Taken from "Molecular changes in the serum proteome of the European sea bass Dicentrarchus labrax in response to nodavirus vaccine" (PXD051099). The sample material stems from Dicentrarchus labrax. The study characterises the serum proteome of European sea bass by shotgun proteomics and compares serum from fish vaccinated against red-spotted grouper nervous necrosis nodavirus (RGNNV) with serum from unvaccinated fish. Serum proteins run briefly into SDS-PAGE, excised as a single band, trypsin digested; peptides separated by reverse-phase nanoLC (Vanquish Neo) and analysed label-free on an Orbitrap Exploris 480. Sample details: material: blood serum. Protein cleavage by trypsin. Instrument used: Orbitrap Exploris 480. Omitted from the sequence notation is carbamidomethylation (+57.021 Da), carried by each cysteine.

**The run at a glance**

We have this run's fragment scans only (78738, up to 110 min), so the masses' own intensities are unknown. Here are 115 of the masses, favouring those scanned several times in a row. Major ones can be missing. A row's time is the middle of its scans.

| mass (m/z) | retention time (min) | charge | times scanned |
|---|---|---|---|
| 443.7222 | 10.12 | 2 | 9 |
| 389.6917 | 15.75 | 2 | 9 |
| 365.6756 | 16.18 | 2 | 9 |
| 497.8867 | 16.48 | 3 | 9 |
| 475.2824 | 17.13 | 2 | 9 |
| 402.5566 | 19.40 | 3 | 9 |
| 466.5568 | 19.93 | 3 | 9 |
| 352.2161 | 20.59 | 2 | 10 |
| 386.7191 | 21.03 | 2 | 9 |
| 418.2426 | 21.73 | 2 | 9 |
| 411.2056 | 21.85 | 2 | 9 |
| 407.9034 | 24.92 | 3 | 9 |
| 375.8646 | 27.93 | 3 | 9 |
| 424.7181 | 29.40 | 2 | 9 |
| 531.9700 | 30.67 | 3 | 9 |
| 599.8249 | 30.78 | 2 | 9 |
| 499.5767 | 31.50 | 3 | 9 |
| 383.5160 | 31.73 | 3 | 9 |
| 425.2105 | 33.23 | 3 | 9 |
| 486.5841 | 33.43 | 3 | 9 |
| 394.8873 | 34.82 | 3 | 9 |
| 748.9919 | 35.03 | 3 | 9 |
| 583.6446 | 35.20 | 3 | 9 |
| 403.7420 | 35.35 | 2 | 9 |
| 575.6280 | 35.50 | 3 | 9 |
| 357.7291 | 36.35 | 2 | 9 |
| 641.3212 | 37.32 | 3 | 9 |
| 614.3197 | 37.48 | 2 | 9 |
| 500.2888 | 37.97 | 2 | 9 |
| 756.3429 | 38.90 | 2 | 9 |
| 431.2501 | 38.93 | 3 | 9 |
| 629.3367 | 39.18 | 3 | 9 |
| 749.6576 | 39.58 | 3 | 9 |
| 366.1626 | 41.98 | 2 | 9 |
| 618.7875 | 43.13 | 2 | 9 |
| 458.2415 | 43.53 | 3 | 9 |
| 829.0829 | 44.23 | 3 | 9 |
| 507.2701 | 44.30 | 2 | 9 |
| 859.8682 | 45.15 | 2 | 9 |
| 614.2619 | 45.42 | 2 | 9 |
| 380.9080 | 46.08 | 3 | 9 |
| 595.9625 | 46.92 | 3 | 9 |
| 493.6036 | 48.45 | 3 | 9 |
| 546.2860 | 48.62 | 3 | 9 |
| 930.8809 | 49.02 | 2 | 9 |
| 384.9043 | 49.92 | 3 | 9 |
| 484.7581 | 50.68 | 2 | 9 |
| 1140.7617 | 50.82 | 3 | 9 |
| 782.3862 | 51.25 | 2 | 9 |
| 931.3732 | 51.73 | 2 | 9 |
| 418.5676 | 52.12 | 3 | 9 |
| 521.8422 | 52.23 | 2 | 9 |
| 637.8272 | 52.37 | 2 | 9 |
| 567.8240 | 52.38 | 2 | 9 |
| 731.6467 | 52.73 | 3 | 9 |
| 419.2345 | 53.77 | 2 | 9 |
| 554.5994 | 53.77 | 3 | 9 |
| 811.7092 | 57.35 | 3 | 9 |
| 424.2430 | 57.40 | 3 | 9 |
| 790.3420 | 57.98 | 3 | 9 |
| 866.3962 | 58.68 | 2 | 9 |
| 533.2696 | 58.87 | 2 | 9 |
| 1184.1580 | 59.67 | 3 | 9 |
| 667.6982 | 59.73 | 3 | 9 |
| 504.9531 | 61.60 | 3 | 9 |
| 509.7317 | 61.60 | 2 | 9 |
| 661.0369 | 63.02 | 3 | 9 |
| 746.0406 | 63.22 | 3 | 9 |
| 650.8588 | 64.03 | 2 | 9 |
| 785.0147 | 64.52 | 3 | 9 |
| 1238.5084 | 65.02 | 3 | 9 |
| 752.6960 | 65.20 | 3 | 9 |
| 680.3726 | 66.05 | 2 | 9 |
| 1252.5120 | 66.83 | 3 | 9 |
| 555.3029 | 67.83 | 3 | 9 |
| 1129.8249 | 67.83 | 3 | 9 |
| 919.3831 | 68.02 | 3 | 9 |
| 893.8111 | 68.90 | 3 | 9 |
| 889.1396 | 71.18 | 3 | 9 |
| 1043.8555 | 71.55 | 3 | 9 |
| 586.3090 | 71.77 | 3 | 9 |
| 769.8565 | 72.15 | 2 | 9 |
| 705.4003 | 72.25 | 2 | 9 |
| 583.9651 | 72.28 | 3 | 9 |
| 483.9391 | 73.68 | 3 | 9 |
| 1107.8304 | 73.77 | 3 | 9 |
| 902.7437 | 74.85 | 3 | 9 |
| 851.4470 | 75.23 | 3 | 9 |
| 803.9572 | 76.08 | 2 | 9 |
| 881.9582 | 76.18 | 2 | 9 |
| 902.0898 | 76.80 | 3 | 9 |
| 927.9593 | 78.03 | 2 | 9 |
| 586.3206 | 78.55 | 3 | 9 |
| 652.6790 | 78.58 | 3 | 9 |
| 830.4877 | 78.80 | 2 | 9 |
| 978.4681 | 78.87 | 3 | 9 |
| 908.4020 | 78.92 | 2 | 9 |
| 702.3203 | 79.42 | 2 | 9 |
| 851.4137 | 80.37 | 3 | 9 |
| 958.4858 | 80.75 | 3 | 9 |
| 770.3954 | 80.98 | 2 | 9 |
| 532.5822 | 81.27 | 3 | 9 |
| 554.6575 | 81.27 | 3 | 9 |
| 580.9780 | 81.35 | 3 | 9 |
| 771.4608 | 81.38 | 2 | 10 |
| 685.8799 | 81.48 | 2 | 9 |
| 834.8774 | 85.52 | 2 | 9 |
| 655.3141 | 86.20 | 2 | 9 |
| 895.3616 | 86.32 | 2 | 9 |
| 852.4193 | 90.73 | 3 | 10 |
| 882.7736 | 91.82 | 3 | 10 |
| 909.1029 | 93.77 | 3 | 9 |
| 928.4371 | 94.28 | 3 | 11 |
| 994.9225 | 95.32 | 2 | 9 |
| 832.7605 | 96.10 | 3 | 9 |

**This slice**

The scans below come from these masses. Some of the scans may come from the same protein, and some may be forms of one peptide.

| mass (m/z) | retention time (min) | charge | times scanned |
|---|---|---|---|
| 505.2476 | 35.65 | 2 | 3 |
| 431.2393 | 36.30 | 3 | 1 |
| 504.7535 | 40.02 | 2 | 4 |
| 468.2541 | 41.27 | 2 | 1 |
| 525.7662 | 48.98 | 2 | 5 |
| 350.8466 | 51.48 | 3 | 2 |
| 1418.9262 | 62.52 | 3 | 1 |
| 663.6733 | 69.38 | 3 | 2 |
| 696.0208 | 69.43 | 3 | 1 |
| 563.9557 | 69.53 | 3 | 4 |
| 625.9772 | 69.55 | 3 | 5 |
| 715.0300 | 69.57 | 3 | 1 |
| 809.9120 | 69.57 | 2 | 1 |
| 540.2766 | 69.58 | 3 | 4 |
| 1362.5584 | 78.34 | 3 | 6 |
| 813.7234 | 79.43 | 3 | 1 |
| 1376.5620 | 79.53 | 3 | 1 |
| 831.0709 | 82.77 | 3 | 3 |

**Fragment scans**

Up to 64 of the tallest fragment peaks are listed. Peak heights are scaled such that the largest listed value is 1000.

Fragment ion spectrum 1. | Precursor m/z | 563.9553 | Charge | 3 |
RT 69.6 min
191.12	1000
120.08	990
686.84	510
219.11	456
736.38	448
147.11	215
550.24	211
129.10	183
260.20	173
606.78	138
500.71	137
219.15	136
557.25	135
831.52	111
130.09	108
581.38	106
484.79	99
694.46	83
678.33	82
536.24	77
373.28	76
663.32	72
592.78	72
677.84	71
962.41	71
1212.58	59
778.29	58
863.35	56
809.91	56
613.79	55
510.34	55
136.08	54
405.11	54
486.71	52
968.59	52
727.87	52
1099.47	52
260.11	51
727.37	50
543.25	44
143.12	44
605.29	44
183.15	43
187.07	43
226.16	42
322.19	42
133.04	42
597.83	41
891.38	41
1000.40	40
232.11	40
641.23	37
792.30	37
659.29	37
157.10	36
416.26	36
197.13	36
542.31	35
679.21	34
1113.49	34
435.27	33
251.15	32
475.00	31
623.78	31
Sequence: AFVCEDHHIAHLIK (confidence 99%)
Marked peaks: 120.08 imm(F), 129.10 y1-H2O, 130.09 y1-NH3, 133.04 imm(C(cam)), 147.11 y1, 191.12 a2, 219.11 b2, 232.11 VC-CO internal, 251.15 HI internal, 260.11 VC internal, 260.20 y2, 322.19 HIA internal, 373.28 y3, 405.11 CED internal, 416.26 y7++, 435.27 IAHL internal, 484.79 y8++, 510.34 y4, 581.38 y5, 597.83 y10-H2O++, 659.29 b11++, 677.84 y11-H2O++, 678.33 y11-NH3++, 686.84 y11++, 694.46 y6, 727.37 y12-H2O++, 727.87 y12-H2O++ isotope, 736.38 y12++, 809.91 y13++, 831.52 y7, 968.59 y8

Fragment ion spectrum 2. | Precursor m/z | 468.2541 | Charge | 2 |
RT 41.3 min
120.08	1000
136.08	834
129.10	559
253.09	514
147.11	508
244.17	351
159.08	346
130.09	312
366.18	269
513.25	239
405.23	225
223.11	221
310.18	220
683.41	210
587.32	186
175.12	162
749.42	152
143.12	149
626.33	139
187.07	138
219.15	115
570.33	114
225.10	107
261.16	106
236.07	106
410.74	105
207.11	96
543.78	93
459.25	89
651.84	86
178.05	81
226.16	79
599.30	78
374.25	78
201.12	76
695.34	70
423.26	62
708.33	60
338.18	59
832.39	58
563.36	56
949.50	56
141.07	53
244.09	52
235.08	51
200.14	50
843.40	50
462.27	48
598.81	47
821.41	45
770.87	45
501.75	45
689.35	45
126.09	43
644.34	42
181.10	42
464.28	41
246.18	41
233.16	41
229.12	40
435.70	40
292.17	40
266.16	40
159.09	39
Sequence: DHLFLYK (confidence 99%)
Marked peaks: 120.08 imm(F), 129.10 y1-H2O, 130.09 y1-NH3, 136.08 imm(Y), 147.11 y1, 225.10 a2, 233.16 LF-CO internal, 235.08 b2-H2O, 253.09 b2, 261.16 LF internal, 292.17 y2-H2O, 310.18 y2, 338.18 a3, 366.18 b3, 374.25 LFL internal, 410.74 y6++, 423.26 y3, 459.25 precursor-H2O++, 513.25 b4, 570.33 y4, 626.33 b5, 683.41 y5

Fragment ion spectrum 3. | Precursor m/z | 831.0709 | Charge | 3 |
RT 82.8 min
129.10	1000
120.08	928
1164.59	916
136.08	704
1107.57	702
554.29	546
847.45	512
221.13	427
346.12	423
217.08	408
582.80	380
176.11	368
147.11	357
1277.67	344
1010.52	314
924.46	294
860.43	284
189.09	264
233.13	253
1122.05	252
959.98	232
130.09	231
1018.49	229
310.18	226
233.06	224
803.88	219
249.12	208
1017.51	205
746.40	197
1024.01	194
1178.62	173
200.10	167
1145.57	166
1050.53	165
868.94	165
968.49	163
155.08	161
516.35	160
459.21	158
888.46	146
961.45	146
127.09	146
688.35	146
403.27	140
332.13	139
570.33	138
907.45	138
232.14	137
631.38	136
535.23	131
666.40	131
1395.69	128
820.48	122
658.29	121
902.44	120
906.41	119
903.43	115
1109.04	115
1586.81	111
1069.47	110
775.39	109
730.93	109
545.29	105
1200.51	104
Compared with scan 2, the neutral mass is about 1555.70 Da heavier. Recurring here: that scan's y1, y2 and y4.
Sequence: FTYEDHLYMIKDDHLFLYK (confidence 99%)
Marked peaks: 120.08 imm(F), 129.10 y1-H2O, 130.09 y1-NH3, 136.08 imm(Y), 147.11 y1, 221.13 a2, 249.12 b2, 310.18 y2, 535.23 b8++, 570.33 y4, 820.48 y6, 906.41 b7, 961.45 b15++, 1050.53 y8, 1069.47 b8, 1122.05 y17++, 1178.62 y9, 1200.51 b9

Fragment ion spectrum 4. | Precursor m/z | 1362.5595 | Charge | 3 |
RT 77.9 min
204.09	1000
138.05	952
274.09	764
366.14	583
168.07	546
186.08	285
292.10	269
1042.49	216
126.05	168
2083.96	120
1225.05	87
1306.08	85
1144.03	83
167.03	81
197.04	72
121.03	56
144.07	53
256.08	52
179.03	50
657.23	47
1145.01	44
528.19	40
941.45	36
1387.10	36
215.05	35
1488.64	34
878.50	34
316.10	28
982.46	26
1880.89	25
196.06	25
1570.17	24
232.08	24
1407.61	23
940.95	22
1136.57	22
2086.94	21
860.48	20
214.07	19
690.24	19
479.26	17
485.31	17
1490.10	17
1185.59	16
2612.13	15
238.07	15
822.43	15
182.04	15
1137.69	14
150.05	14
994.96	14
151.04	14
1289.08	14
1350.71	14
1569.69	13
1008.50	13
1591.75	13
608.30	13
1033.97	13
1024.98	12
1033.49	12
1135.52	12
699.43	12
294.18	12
Sequence: DEGN(HexNAc4Hex5NeuAc2)DTLKADTIENAFK (confidence 90%)
Marked peaks: 138.05 oxonium HexNAc fragment, 144.07 oxonium HexNAc fragment, 168.07 oxonium HexNAc-2H2O, 186.08 oxonium HexNAc-H2O, 204.09 oxonium HexNAc, 274.09 oxonium NeuAc-H2O, 292.10 oxonium NeuAc, 294.18 y2, 366.14 oxonium HexHexNAc, 479.26 y4, 528.19 oxonium Hex2HexNAc, 608.30 y5, 657.23 oxonium HexHexNAcNeuAc, 822.43 y7, 940.95 Y0++, 941.45 Y0++ isotope, 1008.50 y9, 1042.49 Y1++, 1136.57 y10, 1144.03 Y2++, 1225.05 Y3++, 1306.08 Y4++, 1350.71 y12, 1387.10 Y5++, 1569.69 b15-H2O, 1880.89 Y0, 2083.96 Y1

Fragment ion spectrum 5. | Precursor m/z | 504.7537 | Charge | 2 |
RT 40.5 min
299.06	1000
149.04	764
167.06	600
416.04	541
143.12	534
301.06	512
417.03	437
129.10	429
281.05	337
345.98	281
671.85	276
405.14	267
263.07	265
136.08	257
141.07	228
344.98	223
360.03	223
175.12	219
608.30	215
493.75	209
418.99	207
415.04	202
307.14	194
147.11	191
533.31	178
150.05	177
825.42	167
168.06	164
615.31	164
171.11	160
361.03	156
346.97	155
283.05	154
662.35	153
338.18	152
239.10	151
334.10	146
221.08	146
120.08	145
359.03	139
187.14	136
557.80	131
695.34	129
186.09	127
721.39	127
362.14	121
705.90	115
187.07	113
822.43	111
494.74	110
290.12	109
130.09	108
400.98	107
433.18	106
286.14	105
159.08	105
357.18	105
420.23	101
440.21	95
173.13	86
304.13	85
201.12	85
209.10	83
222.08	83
Sequence: ADTIENAFK (confidence 90%)
Marked peaks: 120.08 imm(F), 129.10 y1-H2O, 130.09 y1-NH3, 147.11 y1, 159.08 a2, 187.07 b2, 608.30 y5, 721.39 y6, 822.43 y7
Likely interfering peptide: ANYELLCK, 2+, precursor 505.75. Ions: 186.09 b2, 307.14 y2, 420.23 y3, 533.31 y4, 662.35 y5, 825.42 y6

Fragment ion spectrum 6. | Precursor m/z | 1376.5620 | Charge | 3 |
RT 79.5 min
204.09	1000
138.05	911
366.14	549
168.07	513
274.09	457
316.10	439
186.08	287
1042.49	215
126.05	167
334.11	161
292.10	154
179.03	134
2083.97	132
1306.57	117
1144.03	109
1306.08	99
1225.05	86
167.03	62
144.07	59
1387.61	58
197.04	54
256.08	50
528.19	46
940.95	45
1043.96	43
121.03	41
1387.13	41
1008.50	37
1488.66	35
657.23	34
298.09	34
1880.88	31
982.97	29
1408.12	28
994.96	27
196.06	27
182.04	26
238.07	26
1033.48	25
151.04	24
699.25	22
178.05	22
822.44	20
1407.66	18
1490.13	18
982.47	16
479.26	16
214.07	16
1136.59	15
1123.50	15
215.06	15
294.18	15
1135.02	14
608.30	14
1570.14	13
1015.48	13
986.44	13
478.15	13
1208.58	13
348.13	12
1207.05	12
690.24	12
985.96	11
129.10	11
Sequence: DEGN(HexNAc5Hex4NeuAc2)DTLKADTIENAFK picked at isotope +1 (confidence 90%)
Marked peaks: 129.10 y1-H2O, 138.05 oxonium HexNAc fragment, 144.07 oxonium HexNAc fragment, 168.07 oxonium HexNAc-2H2O, 186.08 oxonium HexNAc-H2O, 204.09 oxonium HexNAc, 274.09 oxonium NeuAc-H2O, 292.10 oxonium NeuAc, 294.18 y2, 366.14 oxonium HexHexNAc, 479.26 y4, 528.19 oxonium Hex2HexNAc, 608.30 y5, 657.23 oxonium HexHexNAcNeuAc, 822.44 y7, 940.95 Y0++, 1008.50 y9, 1042.49 Y1++, 1136.59 y10, 1144.03 Y2++, 1225.05 Y3++, 1306.08 Y4++, 1387.13 Y5++, 1880.88 Y0, 2083.97 Y1

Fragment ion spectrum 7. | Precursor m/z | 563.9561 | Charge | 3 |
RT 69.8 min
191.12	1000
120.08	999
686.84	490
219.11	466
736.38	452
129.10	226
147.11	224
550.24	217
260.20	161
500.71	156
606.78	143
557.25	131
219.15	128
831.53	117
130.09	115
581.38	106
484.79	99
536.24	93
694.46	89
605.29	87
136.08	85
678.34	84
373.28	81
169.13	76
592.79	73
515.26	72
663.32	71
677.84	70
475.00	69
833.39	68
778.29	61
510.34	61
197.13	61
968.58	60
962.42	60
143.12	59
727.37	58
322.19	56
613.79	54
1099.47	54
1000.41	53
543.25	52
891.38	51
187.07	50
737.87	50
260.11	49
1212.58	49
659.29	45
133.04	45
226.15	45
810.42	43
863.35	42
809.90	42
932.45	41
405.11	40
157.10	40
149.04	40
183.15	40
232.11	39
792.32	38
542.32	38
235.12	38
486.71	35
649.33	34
Same precursor as scan 1 and at about the same time. Recurring here: scan 1's y5, y6, y7, y8, y8++, y11++, y12++ and y13++.
Sequence: AFVCEDHHIAHLIK (confidence 99%)
Marked peaks: 120.08 imm(F), 129.10 y1-H2O, 130.09 y1-NH3, 133.04 imm(C(cam)), 147.11 y1, 191.12 a2, 219.11 b2, 232.11 VC-CO internal, 260.11 VC internal, 260.20 y2, 322.19 HIA internal, 373.28 y3, 405.11 CED internal, 484.79 y8++, 510.34 y4, 581.38 y5, 659.29 b11++, 677.84 y11-H2O++, 678.34 y11-NH3++, 686.84 y11++, 694.46 y6, 727.37 y12-H2O++, 736.38 y12++, 809.90 y13++, 831.53 y7, 968.58 y8

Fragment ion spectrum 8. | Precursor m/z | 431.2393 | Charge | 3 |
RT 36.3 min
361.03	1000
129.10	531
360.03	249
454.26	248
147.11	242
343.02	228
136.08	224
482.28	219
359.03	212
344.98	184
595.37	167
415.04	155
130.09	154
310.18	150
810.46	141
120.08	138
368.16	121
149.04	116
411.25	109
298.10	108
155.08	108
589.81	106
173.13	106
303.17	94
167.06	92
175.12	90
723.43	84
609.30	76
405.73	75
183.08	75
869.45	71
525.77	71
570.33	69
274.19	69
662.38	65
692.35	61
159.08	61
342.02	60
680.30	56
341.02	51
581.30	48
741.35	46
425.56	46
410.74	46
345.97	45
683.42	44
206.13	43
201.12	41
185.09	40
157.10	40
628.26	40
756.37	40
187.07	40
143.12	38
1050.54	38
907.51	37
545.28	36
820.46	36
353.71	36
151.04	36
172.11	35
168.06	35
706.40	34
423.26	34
Compared with scan 2, the neutral mass is about 356.20 Da heavier. Recurring here: scan 2's y1, y2, y3, y4, y5 and y6++. Moved by the same mass: that scan's b2 to 609.30 (b5 here), b4 to 869.45 (b7 here).
Sequence: IKDDHLFLYK (confidence 99%)
Marked peaks: 120.08 imm(F), 129.10 y1-H2O, 130.09 y1-NH3, 136.08 imm(Y), 147.11 y1, 310.18 y2, 410.74 y6++, 423.26 y3, 425.56 precursor-NH3+++, 525.77 y8++, 570.33 y4, 581.30 y9-NH3++, 589.81 y9++, 609.30 b5, 683.42 y5, 820.46 y6, 869.45 b7, 1050.54 y8

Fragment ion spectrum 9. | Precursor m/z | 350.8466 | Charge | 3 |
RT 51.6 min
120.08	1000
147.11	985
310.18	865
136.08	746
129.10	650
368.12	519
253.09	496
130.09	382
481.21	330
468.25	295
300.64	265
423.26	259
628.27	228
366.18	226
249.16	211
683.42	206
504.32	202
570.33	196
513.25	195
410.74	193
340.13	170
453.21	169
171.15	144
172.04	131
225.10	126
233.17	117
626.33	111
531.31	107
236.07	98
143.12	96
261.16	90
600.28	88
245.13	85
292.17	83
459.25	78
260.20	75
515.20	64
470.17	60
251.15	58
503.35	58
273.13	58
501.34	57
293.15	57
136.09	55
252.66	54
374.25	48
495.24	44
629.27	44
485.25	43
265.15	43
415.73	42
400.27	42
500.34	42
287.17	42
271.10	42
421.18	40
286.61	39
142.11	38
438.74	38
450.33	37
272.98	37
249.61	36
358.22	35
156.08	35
Compared with scan 2, the neutral mass is about 115.02 Da heavier. Recurring here: that scan's y1, y2, y3, y4, y5 and y6++. Moved by the same mass: that scan's b2 to 368.12 (b3 here), b3 to 481.21 (b4 here), b4 to 628.27 (b5 here).
Sequence: DDHLFLYK (confidence 99%)
Marked peaks: 120.08 imm(F), 129.10 y1-H2O, 130.09 y1-NH3, 136.08 imm(Y), 147.11 y1, 225.10 DH-CO internal, 233.17 LF-CO internal, 251.15 HL internal, 253.09 DH internal, 261.16 LF internal, 292.17 y2-H2O, 293.15 y2-NH3, 310.18 y2, 340.13 a3, 366.18 DHL internal, 368.12 b3, 374.25 LFL internal, 410.74 y6++, 423.26 y3, 453.21 a4, 459.25 y7-H2O++, 468.25 y7++, 481.21 b4, 513.25 DHLF internal, 570.33 y4, 600.28 a5, 628.27 b5, 683.42 y5

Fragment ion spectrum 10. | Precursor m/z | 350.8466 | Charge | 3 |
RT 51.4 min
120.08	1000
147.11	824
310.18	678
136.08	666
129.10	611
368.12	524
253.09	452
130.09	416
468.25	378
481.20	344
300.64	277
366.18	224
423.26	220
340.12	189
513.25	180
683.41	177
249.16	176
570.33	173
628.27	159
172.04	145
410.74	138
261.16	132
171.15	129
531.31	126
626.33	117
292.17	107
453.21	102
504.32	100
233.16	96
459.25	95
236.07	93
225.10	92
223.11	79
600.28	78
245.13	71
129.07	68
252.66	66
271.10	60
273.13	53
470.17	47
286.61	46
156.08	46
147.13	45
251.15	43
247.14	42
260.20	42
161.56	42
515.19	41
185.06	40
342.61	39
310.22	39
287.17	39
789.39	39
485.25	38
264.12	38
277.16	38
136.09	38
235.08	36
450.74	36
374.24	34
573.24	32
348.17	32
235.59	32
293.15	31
The same precursor as scan 9 and at about the same time. Shared peaks include that scan's b5, y1, y2, y3, y4, y5, y6++ and y7++.
Sequence: DDHLFLYK (confidence 99%)
Marked peaks: 120.08 imm(F), 129.10 y1-H2O, 130.09 y1-NH3, 136.08 imm(Y), 147.11 y1, 225.10 DH-CO internal, 233.16 LF-CO internal, 251.15 HL internal, 253.09 DH internal, 261.16 LF internal, 277.16 y4-NH3++, 292.17 y2-H2O, 293.15 y2-NH3, 310.18 y2, 340.12 a3, 366.18 DHL internal, 368.12 b3, 374.24 LFL internal, 410.74 y6++, 423.26 y3, 453.21 a4, 459.25 y7-H2O++, 468.25 y7++, 481.20 b4, 513.25 DHLF internal, 570.33 y4, 600.28 a5, 628.27 b5, 683.41 y5

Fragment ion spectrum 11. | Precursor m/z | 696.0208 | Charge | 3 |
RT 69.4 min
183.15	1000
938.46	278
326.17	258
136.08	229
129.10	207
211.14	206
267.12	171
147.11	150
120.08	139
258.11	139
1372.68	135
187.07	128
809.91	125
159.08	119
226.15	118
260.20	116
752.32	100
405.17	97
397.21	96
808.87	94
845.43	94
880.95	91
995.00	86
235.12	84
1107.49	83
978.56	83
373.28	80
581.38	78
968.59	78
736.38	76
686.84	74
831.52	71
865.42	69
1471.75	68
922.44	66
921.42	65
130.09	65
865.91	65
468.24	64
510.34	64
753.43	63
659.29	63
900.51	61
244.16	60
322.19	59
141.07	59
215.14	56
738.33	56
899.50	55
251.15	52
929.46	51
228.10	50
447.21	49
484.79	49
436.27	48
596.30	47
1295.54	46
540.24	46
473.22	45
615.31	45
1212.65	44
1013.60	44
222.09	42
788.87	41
Relative to scan 7, the neutral mass is about 396.19 Da heavier. Recurring here: that scan's y4, y5, y7, y8, y8++, y11++, y12++ and y13++. Moved by the same mass: scan 7's b2 to 615.31 (b6 here).
Sequence: PIDAAFVCEDHHIAHLIK (confidence 99%)
Marked peaks: 120.08 imm(F), 129.10 y1-H2O, 130.09 y1-NH3, 147.11 y1, 159.08 DA-CO internal, 183.15 a2, 187.07 DA internal, 211.14 b2, 251.15 HI internal, 258.11 DAA internal, 260.20 y2, 322.19 HIA internal, 326.17 b3, 373.28 y3, 397.21 b4, 405.17 DAAF internal, 468.24 b5, 484.79 y8++, 510.34 y4, 581.38 y5, 615.31 b6, 686.84 y11++, 736.38 y12++, 788.87 b14++, 809.91 y13++, 831.52 y7, 845.43 y14++, 880.95 y15++, 929.46 y16-H2O++, 938.46 y16++, 968.59 y8, 995.00 y17++, 1212.65 y10, 1372.68 y11, 1471.75 y12

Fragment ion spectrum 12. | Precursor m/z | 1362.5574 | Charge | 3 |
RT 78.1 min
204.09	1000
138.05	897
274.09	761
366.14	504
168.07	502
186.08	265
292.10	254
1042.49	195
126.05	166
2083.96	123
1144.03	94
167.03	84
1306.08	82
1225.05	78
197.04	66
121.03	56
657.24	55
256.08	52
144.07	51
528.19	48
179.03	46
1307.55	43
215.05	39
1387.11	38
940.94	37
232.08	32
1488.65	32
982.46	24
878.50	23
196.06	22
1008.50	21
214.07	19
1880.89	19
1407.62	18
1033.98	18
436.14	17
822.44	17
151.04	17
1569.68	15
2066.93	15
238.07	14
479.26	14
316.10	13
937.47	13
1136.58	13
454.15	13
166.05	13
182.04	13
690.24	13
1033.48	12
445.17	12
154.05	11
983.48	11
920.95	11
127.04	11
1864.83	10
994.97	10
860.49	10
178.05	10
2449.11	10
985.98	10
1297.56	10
Sequence: DEGN(HexNAc4Hex5NeuAc2)DTLKADTIENAFK (confidence 90%)
Marked peaks: 138.05 oxonium HexNAc fragment, 144.07 oxonium HexNAc fragment, 168.07 oxonium HexNAc-2H2O, 186.08 oxonium HexNAc-H2O, 204.09 oxonium HexNAc, 274.09 oxonium NeuAc-H2O, 292.10 oxonium NeuAc, 366.14 oxonium HexHexNAc, 479.26 y4, 528.19 oxonium Hex2HexNAc, 657.24 oxonium HexHexNAcNeuAc, 822.44 y7, 937.47 y8, 940.94 Y0++, 1008.50 y9, 1042.49 Y1++, 1136.58 y10, 1144.03 Y2++, 1225.05 Y3++, 1306.08 Y4++, 1387.11 Y5++, 1569.68 b15-H2O, 1880.89 Y0, 2083.96 Y1, 2449.11 Y3

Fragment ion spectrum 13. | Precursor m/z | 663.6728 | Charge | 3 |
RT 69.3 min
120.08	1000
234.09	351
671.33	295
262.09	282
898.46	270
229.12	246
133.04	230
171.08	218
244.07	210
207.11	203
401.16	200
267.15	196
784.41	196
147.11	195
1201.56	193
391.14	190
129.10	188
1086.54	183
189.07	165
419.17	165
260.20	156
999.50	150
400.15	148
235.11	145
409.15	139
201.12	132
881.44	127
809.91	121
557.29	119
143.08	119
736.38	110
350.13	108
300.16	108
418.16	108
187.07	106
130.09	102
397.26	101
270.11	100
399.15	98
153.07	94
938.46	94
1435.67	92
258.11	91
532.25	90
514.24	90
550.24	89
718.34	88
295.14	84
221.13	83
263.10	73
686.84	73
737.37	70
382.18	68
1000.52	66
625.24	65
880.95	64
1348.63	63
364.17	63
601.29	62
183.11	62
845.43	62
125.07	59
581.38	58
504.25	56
Against scan 11, the neutral mass is about 97.04 Da lighter. The peaks in common include scan 11's y2, y5, y11++, y12++, y13++, y14++, y15++ and y16++. Moved by the same mass: scan 11's b4 to 300.16 (b3 here).
Sequence: IDAAFVCEDHHIAHLIK (confidence 99%)
Marked peaks: 120.08 imm(F), 129.10 y1-H2O, 130.09 y1-NH3, 133.04 imm(C(cam)), 147.11 y1, 201.12 a2, 229.12 b2, 258.11 DAA internal, 260.20 y2, 300.16 b3, 581.38 y5, 686.84 y11++, 736.38 y12++, 809.91 y13++, 845.43 y14++, 880.95 y15++, 938.46 y16++

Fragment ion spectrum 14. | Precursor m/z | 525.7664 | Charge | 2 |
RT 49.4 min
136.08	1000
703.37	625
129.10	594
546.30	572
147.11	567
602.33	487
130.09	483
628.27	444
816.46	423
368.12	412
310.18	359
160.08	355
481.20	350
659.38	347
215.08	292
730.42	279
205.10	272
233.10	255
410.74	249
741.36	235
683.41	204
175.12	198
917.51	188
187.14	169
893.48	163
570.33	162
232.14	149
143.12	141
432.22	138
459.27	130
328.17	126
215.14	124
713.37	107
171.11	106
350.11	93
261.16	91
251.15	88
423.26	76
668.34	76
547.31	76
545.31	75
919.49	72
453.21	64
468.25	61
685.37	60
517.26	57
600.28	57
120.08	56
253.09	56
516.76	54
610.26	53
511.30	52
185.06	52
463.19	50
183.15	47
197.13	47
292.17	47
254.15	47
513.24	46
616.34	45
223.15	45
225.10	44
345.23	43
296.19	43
Same neutral mass as scan 9, at another charge, but 2 min earlier. Recurring here: that scan's b5, y1, y2, y3, y4, y5, y6++ and y7++.
Sequence: DDHLFLYK (confidence 99%)
Marked peaks: 120.08 imm(F), 129.10 y1-H2O, 130.09 y1-NH3, 136.08 imm(Y), 147.11 y1, 223.15 HL-CO internal, 225.10 DH-CO internal, 251.15 HL internal, 253.09 DH internal, 261.16 LF internal, 292.17 y2-H2O, 310.18 y2, 350.11 b3-H2O, 368.12 b3, 410.74 y6++, 423.26 y3, 453.21 a4, 463.19 b4-H2O, 468.25 y7++, 481.20 b4, 511.30 HLFL internal, 513.24 DHLF internal, 516.76 precursor-H2O++, 517.26 precursor-H2O++ isotope, 570.33 y4, 600.28 a5, 610.26 b5-H2O, 628.27 b5, 683.41 y5, 713.37 a6, 741.36 b6
Likely interfering peptide: MTLTGLAEGR, 2+, precursor 524.78. Ions: 175.12 y1, 232.14 y2, 233.10 b2, 432.22 y4, 545.31 y5, 602.33 y6, 703.37 y7, 816.46 y8, 917.51 y9

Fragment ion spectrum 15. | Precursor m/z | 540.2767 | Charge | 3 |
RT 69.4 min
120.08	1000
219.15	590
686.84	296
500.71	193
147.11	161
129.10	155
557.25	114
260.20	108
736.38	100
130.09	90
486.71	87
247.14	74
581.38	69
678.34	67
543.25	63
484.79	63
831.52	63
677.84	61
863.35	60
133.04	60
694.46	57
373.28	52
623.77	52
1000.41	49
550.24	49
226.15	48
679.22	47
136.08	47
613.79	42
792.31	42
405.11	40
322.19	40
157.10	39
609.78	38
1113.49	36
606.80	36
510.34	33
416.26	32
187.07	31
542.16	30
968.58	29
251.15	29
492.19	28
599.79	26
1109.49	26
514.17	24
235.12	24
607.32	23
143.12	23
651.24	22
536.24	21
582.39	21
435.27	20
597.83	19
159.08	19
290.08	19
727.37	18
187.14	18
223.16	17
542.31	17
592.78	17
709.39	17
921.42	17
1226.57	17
Against scan 1, the neutral mass is about 71.04 Da lighter. Shared peaks include that scan's y5, y6, y7, y7++, y8, y8++, y11++ and y12++. Moved by the same mass, divided by the ion's charge: scan 1's b11++ to 623.77 (b10++ here).
Sequence: FVCEDHHIAHLIK (confidence 99%)
Marked peaks: 120.08 imm(F), 129.10 y1-H2O, 130.09 y1-NH3, 133.04 imm(C(cam)), 147.11 y1, 187.14 y3++, 219.15 a2, 223.16 HI-CO internal, 247.14 b2, 251.15 HI internal, 260.20 y2, 290.08 CE internal, 322.19 HIA internal, 373.28 y3, 405.11 CED internal, 416.26 y7++, 435.27 IAHL internal, 484.79 y8++, 510.34 y4, 542.16 CEDH internal, 542.31 y9++, 581.38 y5, 597.83 y10-H2O++, 623.77 b10++, 677.84 y11-H2O++, 678.34 y11-NH3++, 686.84 y11++, 694.46 y6, 727.37 y12-H2O++, 736.38 y12++, 831.52 y7, 968.58 y8, 1109.49 b9

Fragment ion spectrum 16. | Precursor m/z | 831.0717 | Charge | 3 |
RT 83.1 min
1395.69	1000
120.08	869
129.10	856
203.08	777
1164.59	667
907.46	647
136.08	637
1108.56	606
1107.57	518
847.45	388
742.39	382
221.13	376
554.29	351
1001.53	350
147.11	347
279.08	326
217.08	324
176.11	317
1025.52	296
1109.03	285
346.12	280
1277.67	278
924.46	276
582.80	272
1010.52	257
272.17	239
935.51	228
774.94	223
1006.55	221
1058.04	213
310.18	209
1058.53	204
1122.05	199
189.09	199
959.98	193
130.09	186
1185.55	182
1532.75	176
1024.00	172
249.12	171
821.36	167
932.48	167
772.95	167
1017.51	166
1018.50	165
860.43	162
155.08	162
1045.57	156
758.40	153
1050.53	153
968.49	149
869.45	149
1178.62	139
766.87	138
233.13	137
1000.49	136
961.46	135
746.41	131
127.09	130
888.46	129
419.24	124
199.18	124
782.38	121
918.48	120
The same precursor as scan 3 and at about the same time. The peaks in common include scan 3's b2, b15++, y1, y2, y8, y9 and y17++.
Sequence: FTYEDHLYMIKDDHLFLYK (confidence 90%)
Marked peaks: 120.08 imm(F), 129.10 y1-H2O, 130.09 y1-NH3, 136.08 imm(Y), 147.11 y1, 221.13 a2, 249.12 b2, 310.18 y2, 918.48 y14++, 935.51 y7, 961.46 b15++, 1050.53 y8, 1122.05 y17++, 1178.62 y9

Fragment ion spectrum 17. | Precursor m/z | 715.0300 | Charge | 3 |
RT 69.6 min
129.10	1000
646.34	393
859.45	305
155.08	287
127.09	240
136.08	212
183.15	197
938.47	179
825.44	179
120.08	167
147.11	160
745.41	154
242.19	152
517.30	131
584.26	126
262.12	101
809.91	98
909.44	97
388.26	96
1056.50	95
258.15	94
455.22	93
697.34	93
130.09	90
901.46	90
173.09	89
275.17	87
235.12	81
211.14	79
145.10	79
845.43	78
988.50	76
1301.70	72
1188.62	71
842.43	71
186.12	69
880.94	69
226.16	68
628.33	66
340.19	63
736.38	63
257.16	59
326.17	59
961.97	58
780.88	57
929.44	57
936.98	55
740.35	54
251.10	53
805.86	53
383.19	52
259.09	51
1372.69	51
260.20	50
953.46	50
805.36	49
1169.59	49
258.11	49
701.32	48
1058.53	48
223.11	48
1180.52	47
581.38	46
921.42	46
Compared with scan 11, this peptide measures about 57.03 Da heavier. Shared peaks include scan 11's y2, y5, y11, y12++, y13++, y14++, y15++ and y16++. Shifted by that mass: scan 11's b3 to 383.19 (b4 here).
Sequence: GPIDAAFVCEDHHIAHLIK (confidence 99%)
Marked peaks: 120.08 imm(F), 127.09 a2, 129.10 y1-H2O, 130.09 y1-NH3, 147.11 y1, 155.08 b2, 242.19 y2-H2O, 258.11 DAA internal, 260.20 y2, 326.17 PID internal, 383.19 b4, 581.38 y5, 736.38 y12++, 809.91 y13++, 845.43 y14++, 880.94 y15++, 938.47 y16++, 1372.69 y11

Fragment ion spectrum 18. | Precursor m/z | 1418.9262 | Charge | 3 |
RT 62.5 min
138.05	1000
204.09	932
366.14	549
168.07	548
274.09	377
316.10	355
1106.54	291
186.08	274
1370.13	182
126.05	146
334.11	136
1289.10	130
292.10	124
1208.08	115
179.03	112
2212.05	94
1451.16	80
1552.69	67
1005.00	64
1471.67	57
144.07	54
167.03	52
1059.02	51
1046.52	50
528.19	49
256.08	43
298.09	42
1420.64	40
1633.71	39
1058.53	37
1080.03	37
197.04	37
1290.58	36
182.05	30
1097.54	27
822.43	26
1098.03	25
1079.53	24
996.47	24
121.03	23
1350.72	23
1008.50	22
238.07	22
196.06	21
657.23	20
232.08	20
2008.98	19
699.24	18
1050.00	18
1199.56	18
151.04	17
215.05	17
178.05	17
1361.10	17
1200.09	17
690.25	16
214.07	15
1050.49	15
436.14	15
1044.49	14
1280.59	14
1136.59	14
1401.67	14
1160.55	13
Sequence: KDEGN(HexNAc5Hex4NeuAc2)DTLKADTIENAFK (confidence 90%)
Marked peaks: 138.05 oxonium HexNAc fragment, 144.07 oxonium HexNAc fragment, 168.07 oxonium HexNAc-2H2O, 186.08 oxonium HexNAc-H2O, 204.09 oxonium HexNAc, 274.09 oxonium NeuAc-H2O, 292.10 oxonium NeuAc, 366.14 oxonium HexHexNAc, 528.19 oxonium Hex2HexNAc, 657.23 oxonium HexHexNAcNeuAc, 822.43 y7, 1005.00 Y0++, 1008.50 y9, 1106.54 Y1++, 1136.59 y10, 1208.08 Y2++, 1289.10 Y3++, 1350.72 y12, 1370.13 Y4++, 1401.67 b13, 1451.16 Y5++, 2008.98 Y0, 2212.05 Y1

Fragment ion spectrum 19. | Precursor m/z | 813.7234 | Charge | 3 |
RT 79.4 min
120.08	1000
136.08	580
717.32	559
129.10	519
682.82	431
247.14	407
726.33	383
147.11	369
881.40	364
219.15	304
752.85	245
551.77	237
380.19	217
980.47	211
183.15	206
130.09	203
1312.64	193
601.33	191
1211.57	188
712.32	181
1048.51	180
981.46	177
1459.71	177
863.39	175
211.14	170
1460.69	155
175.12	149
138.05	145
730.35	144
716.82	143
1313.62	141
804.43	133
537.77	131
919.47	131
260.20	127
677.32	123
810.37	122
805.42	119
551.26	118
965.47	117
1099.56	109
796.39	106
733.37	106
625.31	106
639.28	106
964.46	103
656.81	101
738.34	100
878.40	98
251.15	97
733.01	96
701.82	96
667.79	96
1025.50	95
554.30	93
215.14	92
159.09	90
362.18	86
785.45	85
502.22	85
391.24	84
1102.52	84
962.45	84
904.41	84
Sequence: ELHSEVDAVFTYEDHLYMIK (confidence 99%)
Marked peaks: 120.08 imm(F), 129.10 y1-H2O, 130.09 y1-NH3, 136.08 imm(Y), 147.11 y1, 215.14 a2, 219.15 VF-CO internal, 247.14 VF internal, 251.15 LH internal, 260.20 y2, 362.18 b3-H2O, 380.19 b3, 391.24 y3, 554.30 y4, 656.81 y10++, 677.32 b6-H2O, 730.35 y11++, 733.01 y18+++, 804.43 y6, 810.37 b7, 863.39 b8-H2O, 881.40 b8, 919.47 y7, 962.45 b9-H2O, 980.47 b9, 1048.51 y8, 1211.57 y9, 1312.64 y10, 1459.71 y11

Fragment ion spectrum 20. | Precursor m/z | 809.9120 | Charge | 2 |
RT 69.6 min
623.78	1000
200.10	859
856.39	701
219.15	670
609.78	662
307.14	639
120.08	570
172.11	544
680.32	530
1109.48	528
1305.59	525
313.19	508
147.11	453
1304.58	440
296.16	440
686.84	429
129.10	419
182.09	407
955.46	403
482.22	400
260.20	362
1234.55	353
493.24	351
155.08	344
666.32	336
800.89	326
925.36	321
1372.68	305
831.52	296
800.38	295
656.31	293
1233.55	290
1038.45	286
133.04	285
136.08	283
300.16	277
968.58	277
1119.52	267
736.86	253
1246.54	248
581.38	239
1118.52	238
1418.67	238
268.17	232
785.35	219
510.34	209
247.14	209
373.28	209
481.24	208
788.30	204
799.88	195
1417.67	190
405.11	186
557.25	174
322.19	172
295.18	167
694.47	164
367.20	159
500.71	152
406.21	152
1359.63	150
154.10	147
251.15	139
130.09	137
Same neutral mass as scan 15, in a different charge state and at about the same time. Shared peaks include that scan's y2, y3, y4, y5, y6, y7, y8 and y11++.
Sequence: FVCEDHHIAHLIK (confidence 99%)
Marked peaks: 120.08 imm(F), 129.10 y1-H2O, 130.09 y1-NH3, 133.04 imm(C(cam)), 147.11 y1, 219.15 a2, 247.14 b2, 260.20 y2, 322.19 HIA internal, 373.28 y3, 405.11 CED internal, 510.34 y4, 581.38 y5, 623.78 b10++, 680.32 b11++, 686.84 y11++, 694.47 y6, 736.86 b12++, 788.30 b6, 831.52 y7, 925.36 b7, 968.58 y8, 1038.45 b8, 1109.48 b9, 1246.54 b10, 1359.63 b11, 1372.68 y11

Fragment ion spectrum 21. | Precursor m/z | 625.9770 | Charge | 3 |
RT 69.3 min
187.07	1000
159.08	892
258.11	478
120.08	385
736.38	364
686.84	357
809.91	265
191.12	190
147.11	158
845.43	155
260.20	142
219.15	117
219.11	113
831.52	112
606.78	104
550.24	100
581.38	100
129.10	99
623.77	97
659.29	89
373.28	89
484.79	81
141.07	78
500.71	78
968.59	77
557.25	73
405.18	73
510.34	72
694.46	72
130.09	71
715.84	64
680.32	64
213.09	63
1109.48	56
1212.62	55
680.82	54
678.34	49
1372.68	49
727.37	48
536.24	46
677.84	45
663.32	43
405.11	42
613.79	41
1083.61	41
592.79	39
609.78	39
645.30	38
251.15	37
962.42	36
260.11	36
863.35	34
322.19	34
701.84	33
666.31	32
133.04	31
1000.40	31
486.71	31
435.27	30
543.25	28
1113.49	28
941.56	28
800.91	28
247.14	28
Compared with scan 13, the neutral mass is about 113.09 Da lighter. Shared peaks include that scan's y1, y2, y5, y11++, y12++, y13++ and y14++. Shifted by that mass: that scan's b3 to 187.07 (b2 here).
Sequence: DAAFVCEDHHIAHLIK (confidence 99%)
Marked peaks: 120.08 imm(F), 129.10 y1-H2O, 130.09 y1-NH3, 133.04 imm(C(cam)), 147.11 y1, 159.08 a2, 187.07 b2, 191.12 AF-CO internal, 219.11 AF internal, 219.15 FV-CO internal, 247.14 FV internal, 251.15 HI internal, 258.11 b3, 260.11 VC internal, 260.20 y2, 322.19 HIA internal, 373.28 y3, 405.11 CED internal, 405.18 b4, 435.27 IAHL internal, 484.79 y8++, 510.34 y4, 581.38 y5, 677.84 y11-H2O++, 678.34 y11-NH3++, 686.84 y11++, 694.46 y6, 727.37 y12-H2O++, 736.38 y12++, 800.91 y13-H2O++, 809.91 y13++, 831.52 y7, 845.43 y14++, 1083.61 y9, 1372.68 y11

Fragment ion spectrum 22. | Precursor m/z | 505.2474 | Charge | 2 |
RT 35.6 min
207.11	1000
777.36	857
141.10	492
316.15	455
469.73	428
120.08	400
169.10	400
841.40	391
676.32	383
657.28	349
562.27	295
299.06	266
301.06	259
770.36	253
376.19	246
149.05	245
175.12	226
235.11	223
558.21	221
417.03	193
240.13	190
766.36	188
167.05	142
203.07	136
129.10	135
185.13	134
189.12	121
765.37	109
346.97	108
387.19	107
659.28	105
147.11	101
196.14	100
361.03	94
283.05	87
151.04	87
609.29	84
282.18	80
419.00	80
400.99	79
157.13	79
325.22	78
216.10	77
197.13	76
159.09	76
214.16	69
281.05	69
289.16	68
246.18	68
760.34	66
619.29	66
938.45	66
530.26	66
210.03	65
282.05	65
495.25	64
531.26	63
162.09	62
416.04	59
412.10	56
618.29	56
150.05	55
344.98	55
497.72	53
Sequence: unassigned

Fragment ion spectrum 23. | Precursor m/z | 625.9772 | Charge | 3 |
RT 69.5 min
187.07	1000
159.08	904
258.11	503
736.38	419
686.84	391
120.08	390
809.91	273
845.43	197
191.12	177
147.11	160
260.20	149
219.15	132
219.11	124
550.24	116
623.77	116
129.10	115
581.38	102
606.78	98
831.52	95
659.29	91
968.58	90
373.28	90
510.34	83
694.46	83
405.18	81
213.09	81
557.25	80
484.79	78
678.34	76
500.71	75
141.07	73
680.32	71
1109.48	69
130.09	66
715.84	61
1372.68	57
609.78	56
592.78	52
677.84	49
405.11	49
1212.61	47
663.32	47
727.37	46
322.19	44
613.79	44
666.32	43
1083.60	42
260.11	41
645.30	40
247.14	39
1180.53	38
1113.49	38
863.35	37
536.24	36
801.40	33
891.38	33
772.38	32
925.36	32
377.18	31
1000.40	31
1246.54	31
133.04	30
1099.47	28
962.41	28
Same precursor as scan 21 and at about the same time. Recurring here: scan 21's y7, y8++, y9, y11, y11++, y12++, y13++ and y14++.
Sequence: DAAFVCEDHHIAHLIK (confidence 99%)
Marked peaks: 120.08 imm(F), 129.10 y1-H2O, 130.09 y1-NH3, 133.04 imm(C(cam)), 147.11 y1, 159.08 a2, 187.07 b2, 191.12 AF-CO internal, 219.11 AF internal, 219.15 FV-CO internal, 247.14 FV internal, 258.11 b3, 260.11 VC internal, 260.20 y2, 322.19 HIA internal, 373.28 y3, 377.18 a4, 405.11 CED internal, 405.18 b4, 484.79 y8++, 510.34 y4, 581.38 y5, 677.84 y11-H2O++, 678.34 y11-H2O++ isotope, 686.84 y11++, 694.46 y6, 727.37 y12-H2O++, 736.38 y12++, 801.40 y13-NH3++, 809.91 y13++, 831.52 y7, 845.43 y14++, 968.58 y8, 1083.60 y9, 1372.68 y11

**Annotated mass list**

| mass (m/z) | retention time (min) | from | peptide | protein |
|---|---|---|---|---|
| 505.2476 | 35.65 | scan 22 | unknown | - |
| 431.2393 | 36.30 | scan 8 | IKDDHLFLYK | Hemopexin (D5A7I0) |
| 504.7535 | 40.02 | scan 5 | ADTIENAFK | Hemopexin (D5A7I0) |
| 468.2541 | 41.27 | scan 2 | DHLFLYK | Hemopexin (D5A7I0) |
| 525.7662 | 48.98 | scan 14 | DDHLFLYK | Hemopexin (D5A7I0) |
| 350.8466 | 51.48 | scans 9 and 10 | DDHLFLYK | Hemopexin (D5A7I0) |
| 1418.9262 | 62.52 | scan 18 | KDEGN(HexNAc5Hex4NeuAc2)DTLKADTIENAFK | Hemopexin (D5A7I0) |
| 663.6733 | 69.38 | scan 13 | IDAAFVCEDHHIAHLIK | Hemopexin (D5A7I0) |
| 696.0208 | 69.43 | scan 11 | PIDAAFVCEDHHIAHLIK | Hemopexin (D5A7I0) |
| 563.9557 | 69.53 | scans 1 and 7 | AFVCEDHHIAHLIK | Hemopexin (D5A7I0) |
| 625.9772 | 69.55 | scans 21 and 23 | DAAFVCEDHHIAHLIK | Hemopexin (D5A7I0) |
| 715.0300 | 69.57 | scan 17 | GPIDAAFVCEDHHIAHLIK | Hemopexin (D5A7I0) |
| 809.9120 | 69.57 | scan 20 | FVCEDHHIAHLIK | Hemopexin (D5A7I0) |
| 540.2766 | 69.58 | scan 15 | FVCEDHHIAHLIK | Hemopexin (D5A7I0) |
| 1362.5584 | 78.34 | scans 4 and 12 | DEGN(HexNAc4Hex5NeuAc2)DTLKADTIENAFK | Hemopexin (D5A7I0) |
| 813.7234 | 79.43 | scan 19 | ELHSEVDAVFTYEDHLYMIK | Hemopexin (D5A7I0) |
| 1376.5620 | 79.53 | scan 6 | DEGN(HexNAc5Hex4NeuAc2)DTLKADTIENAFK picked at isotope +1 | Hemopexin (D5A7I0) |
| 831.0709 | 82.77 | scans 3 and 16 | FTYEDHLYMIKDDHLFLYK | Hemopexin (D5A7I0) |

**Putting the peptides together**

- Scans 1, 2, 3, 4, 5, 6, 7, 8, 9, 10, 11, 12, 13, 14, 15, 16, 17, 18, 19, 20, 21 and 23: 14 peptides of Hemopexin (D5A7I0). These scans cover residues 265-310 and 333-351 of its 427 residues.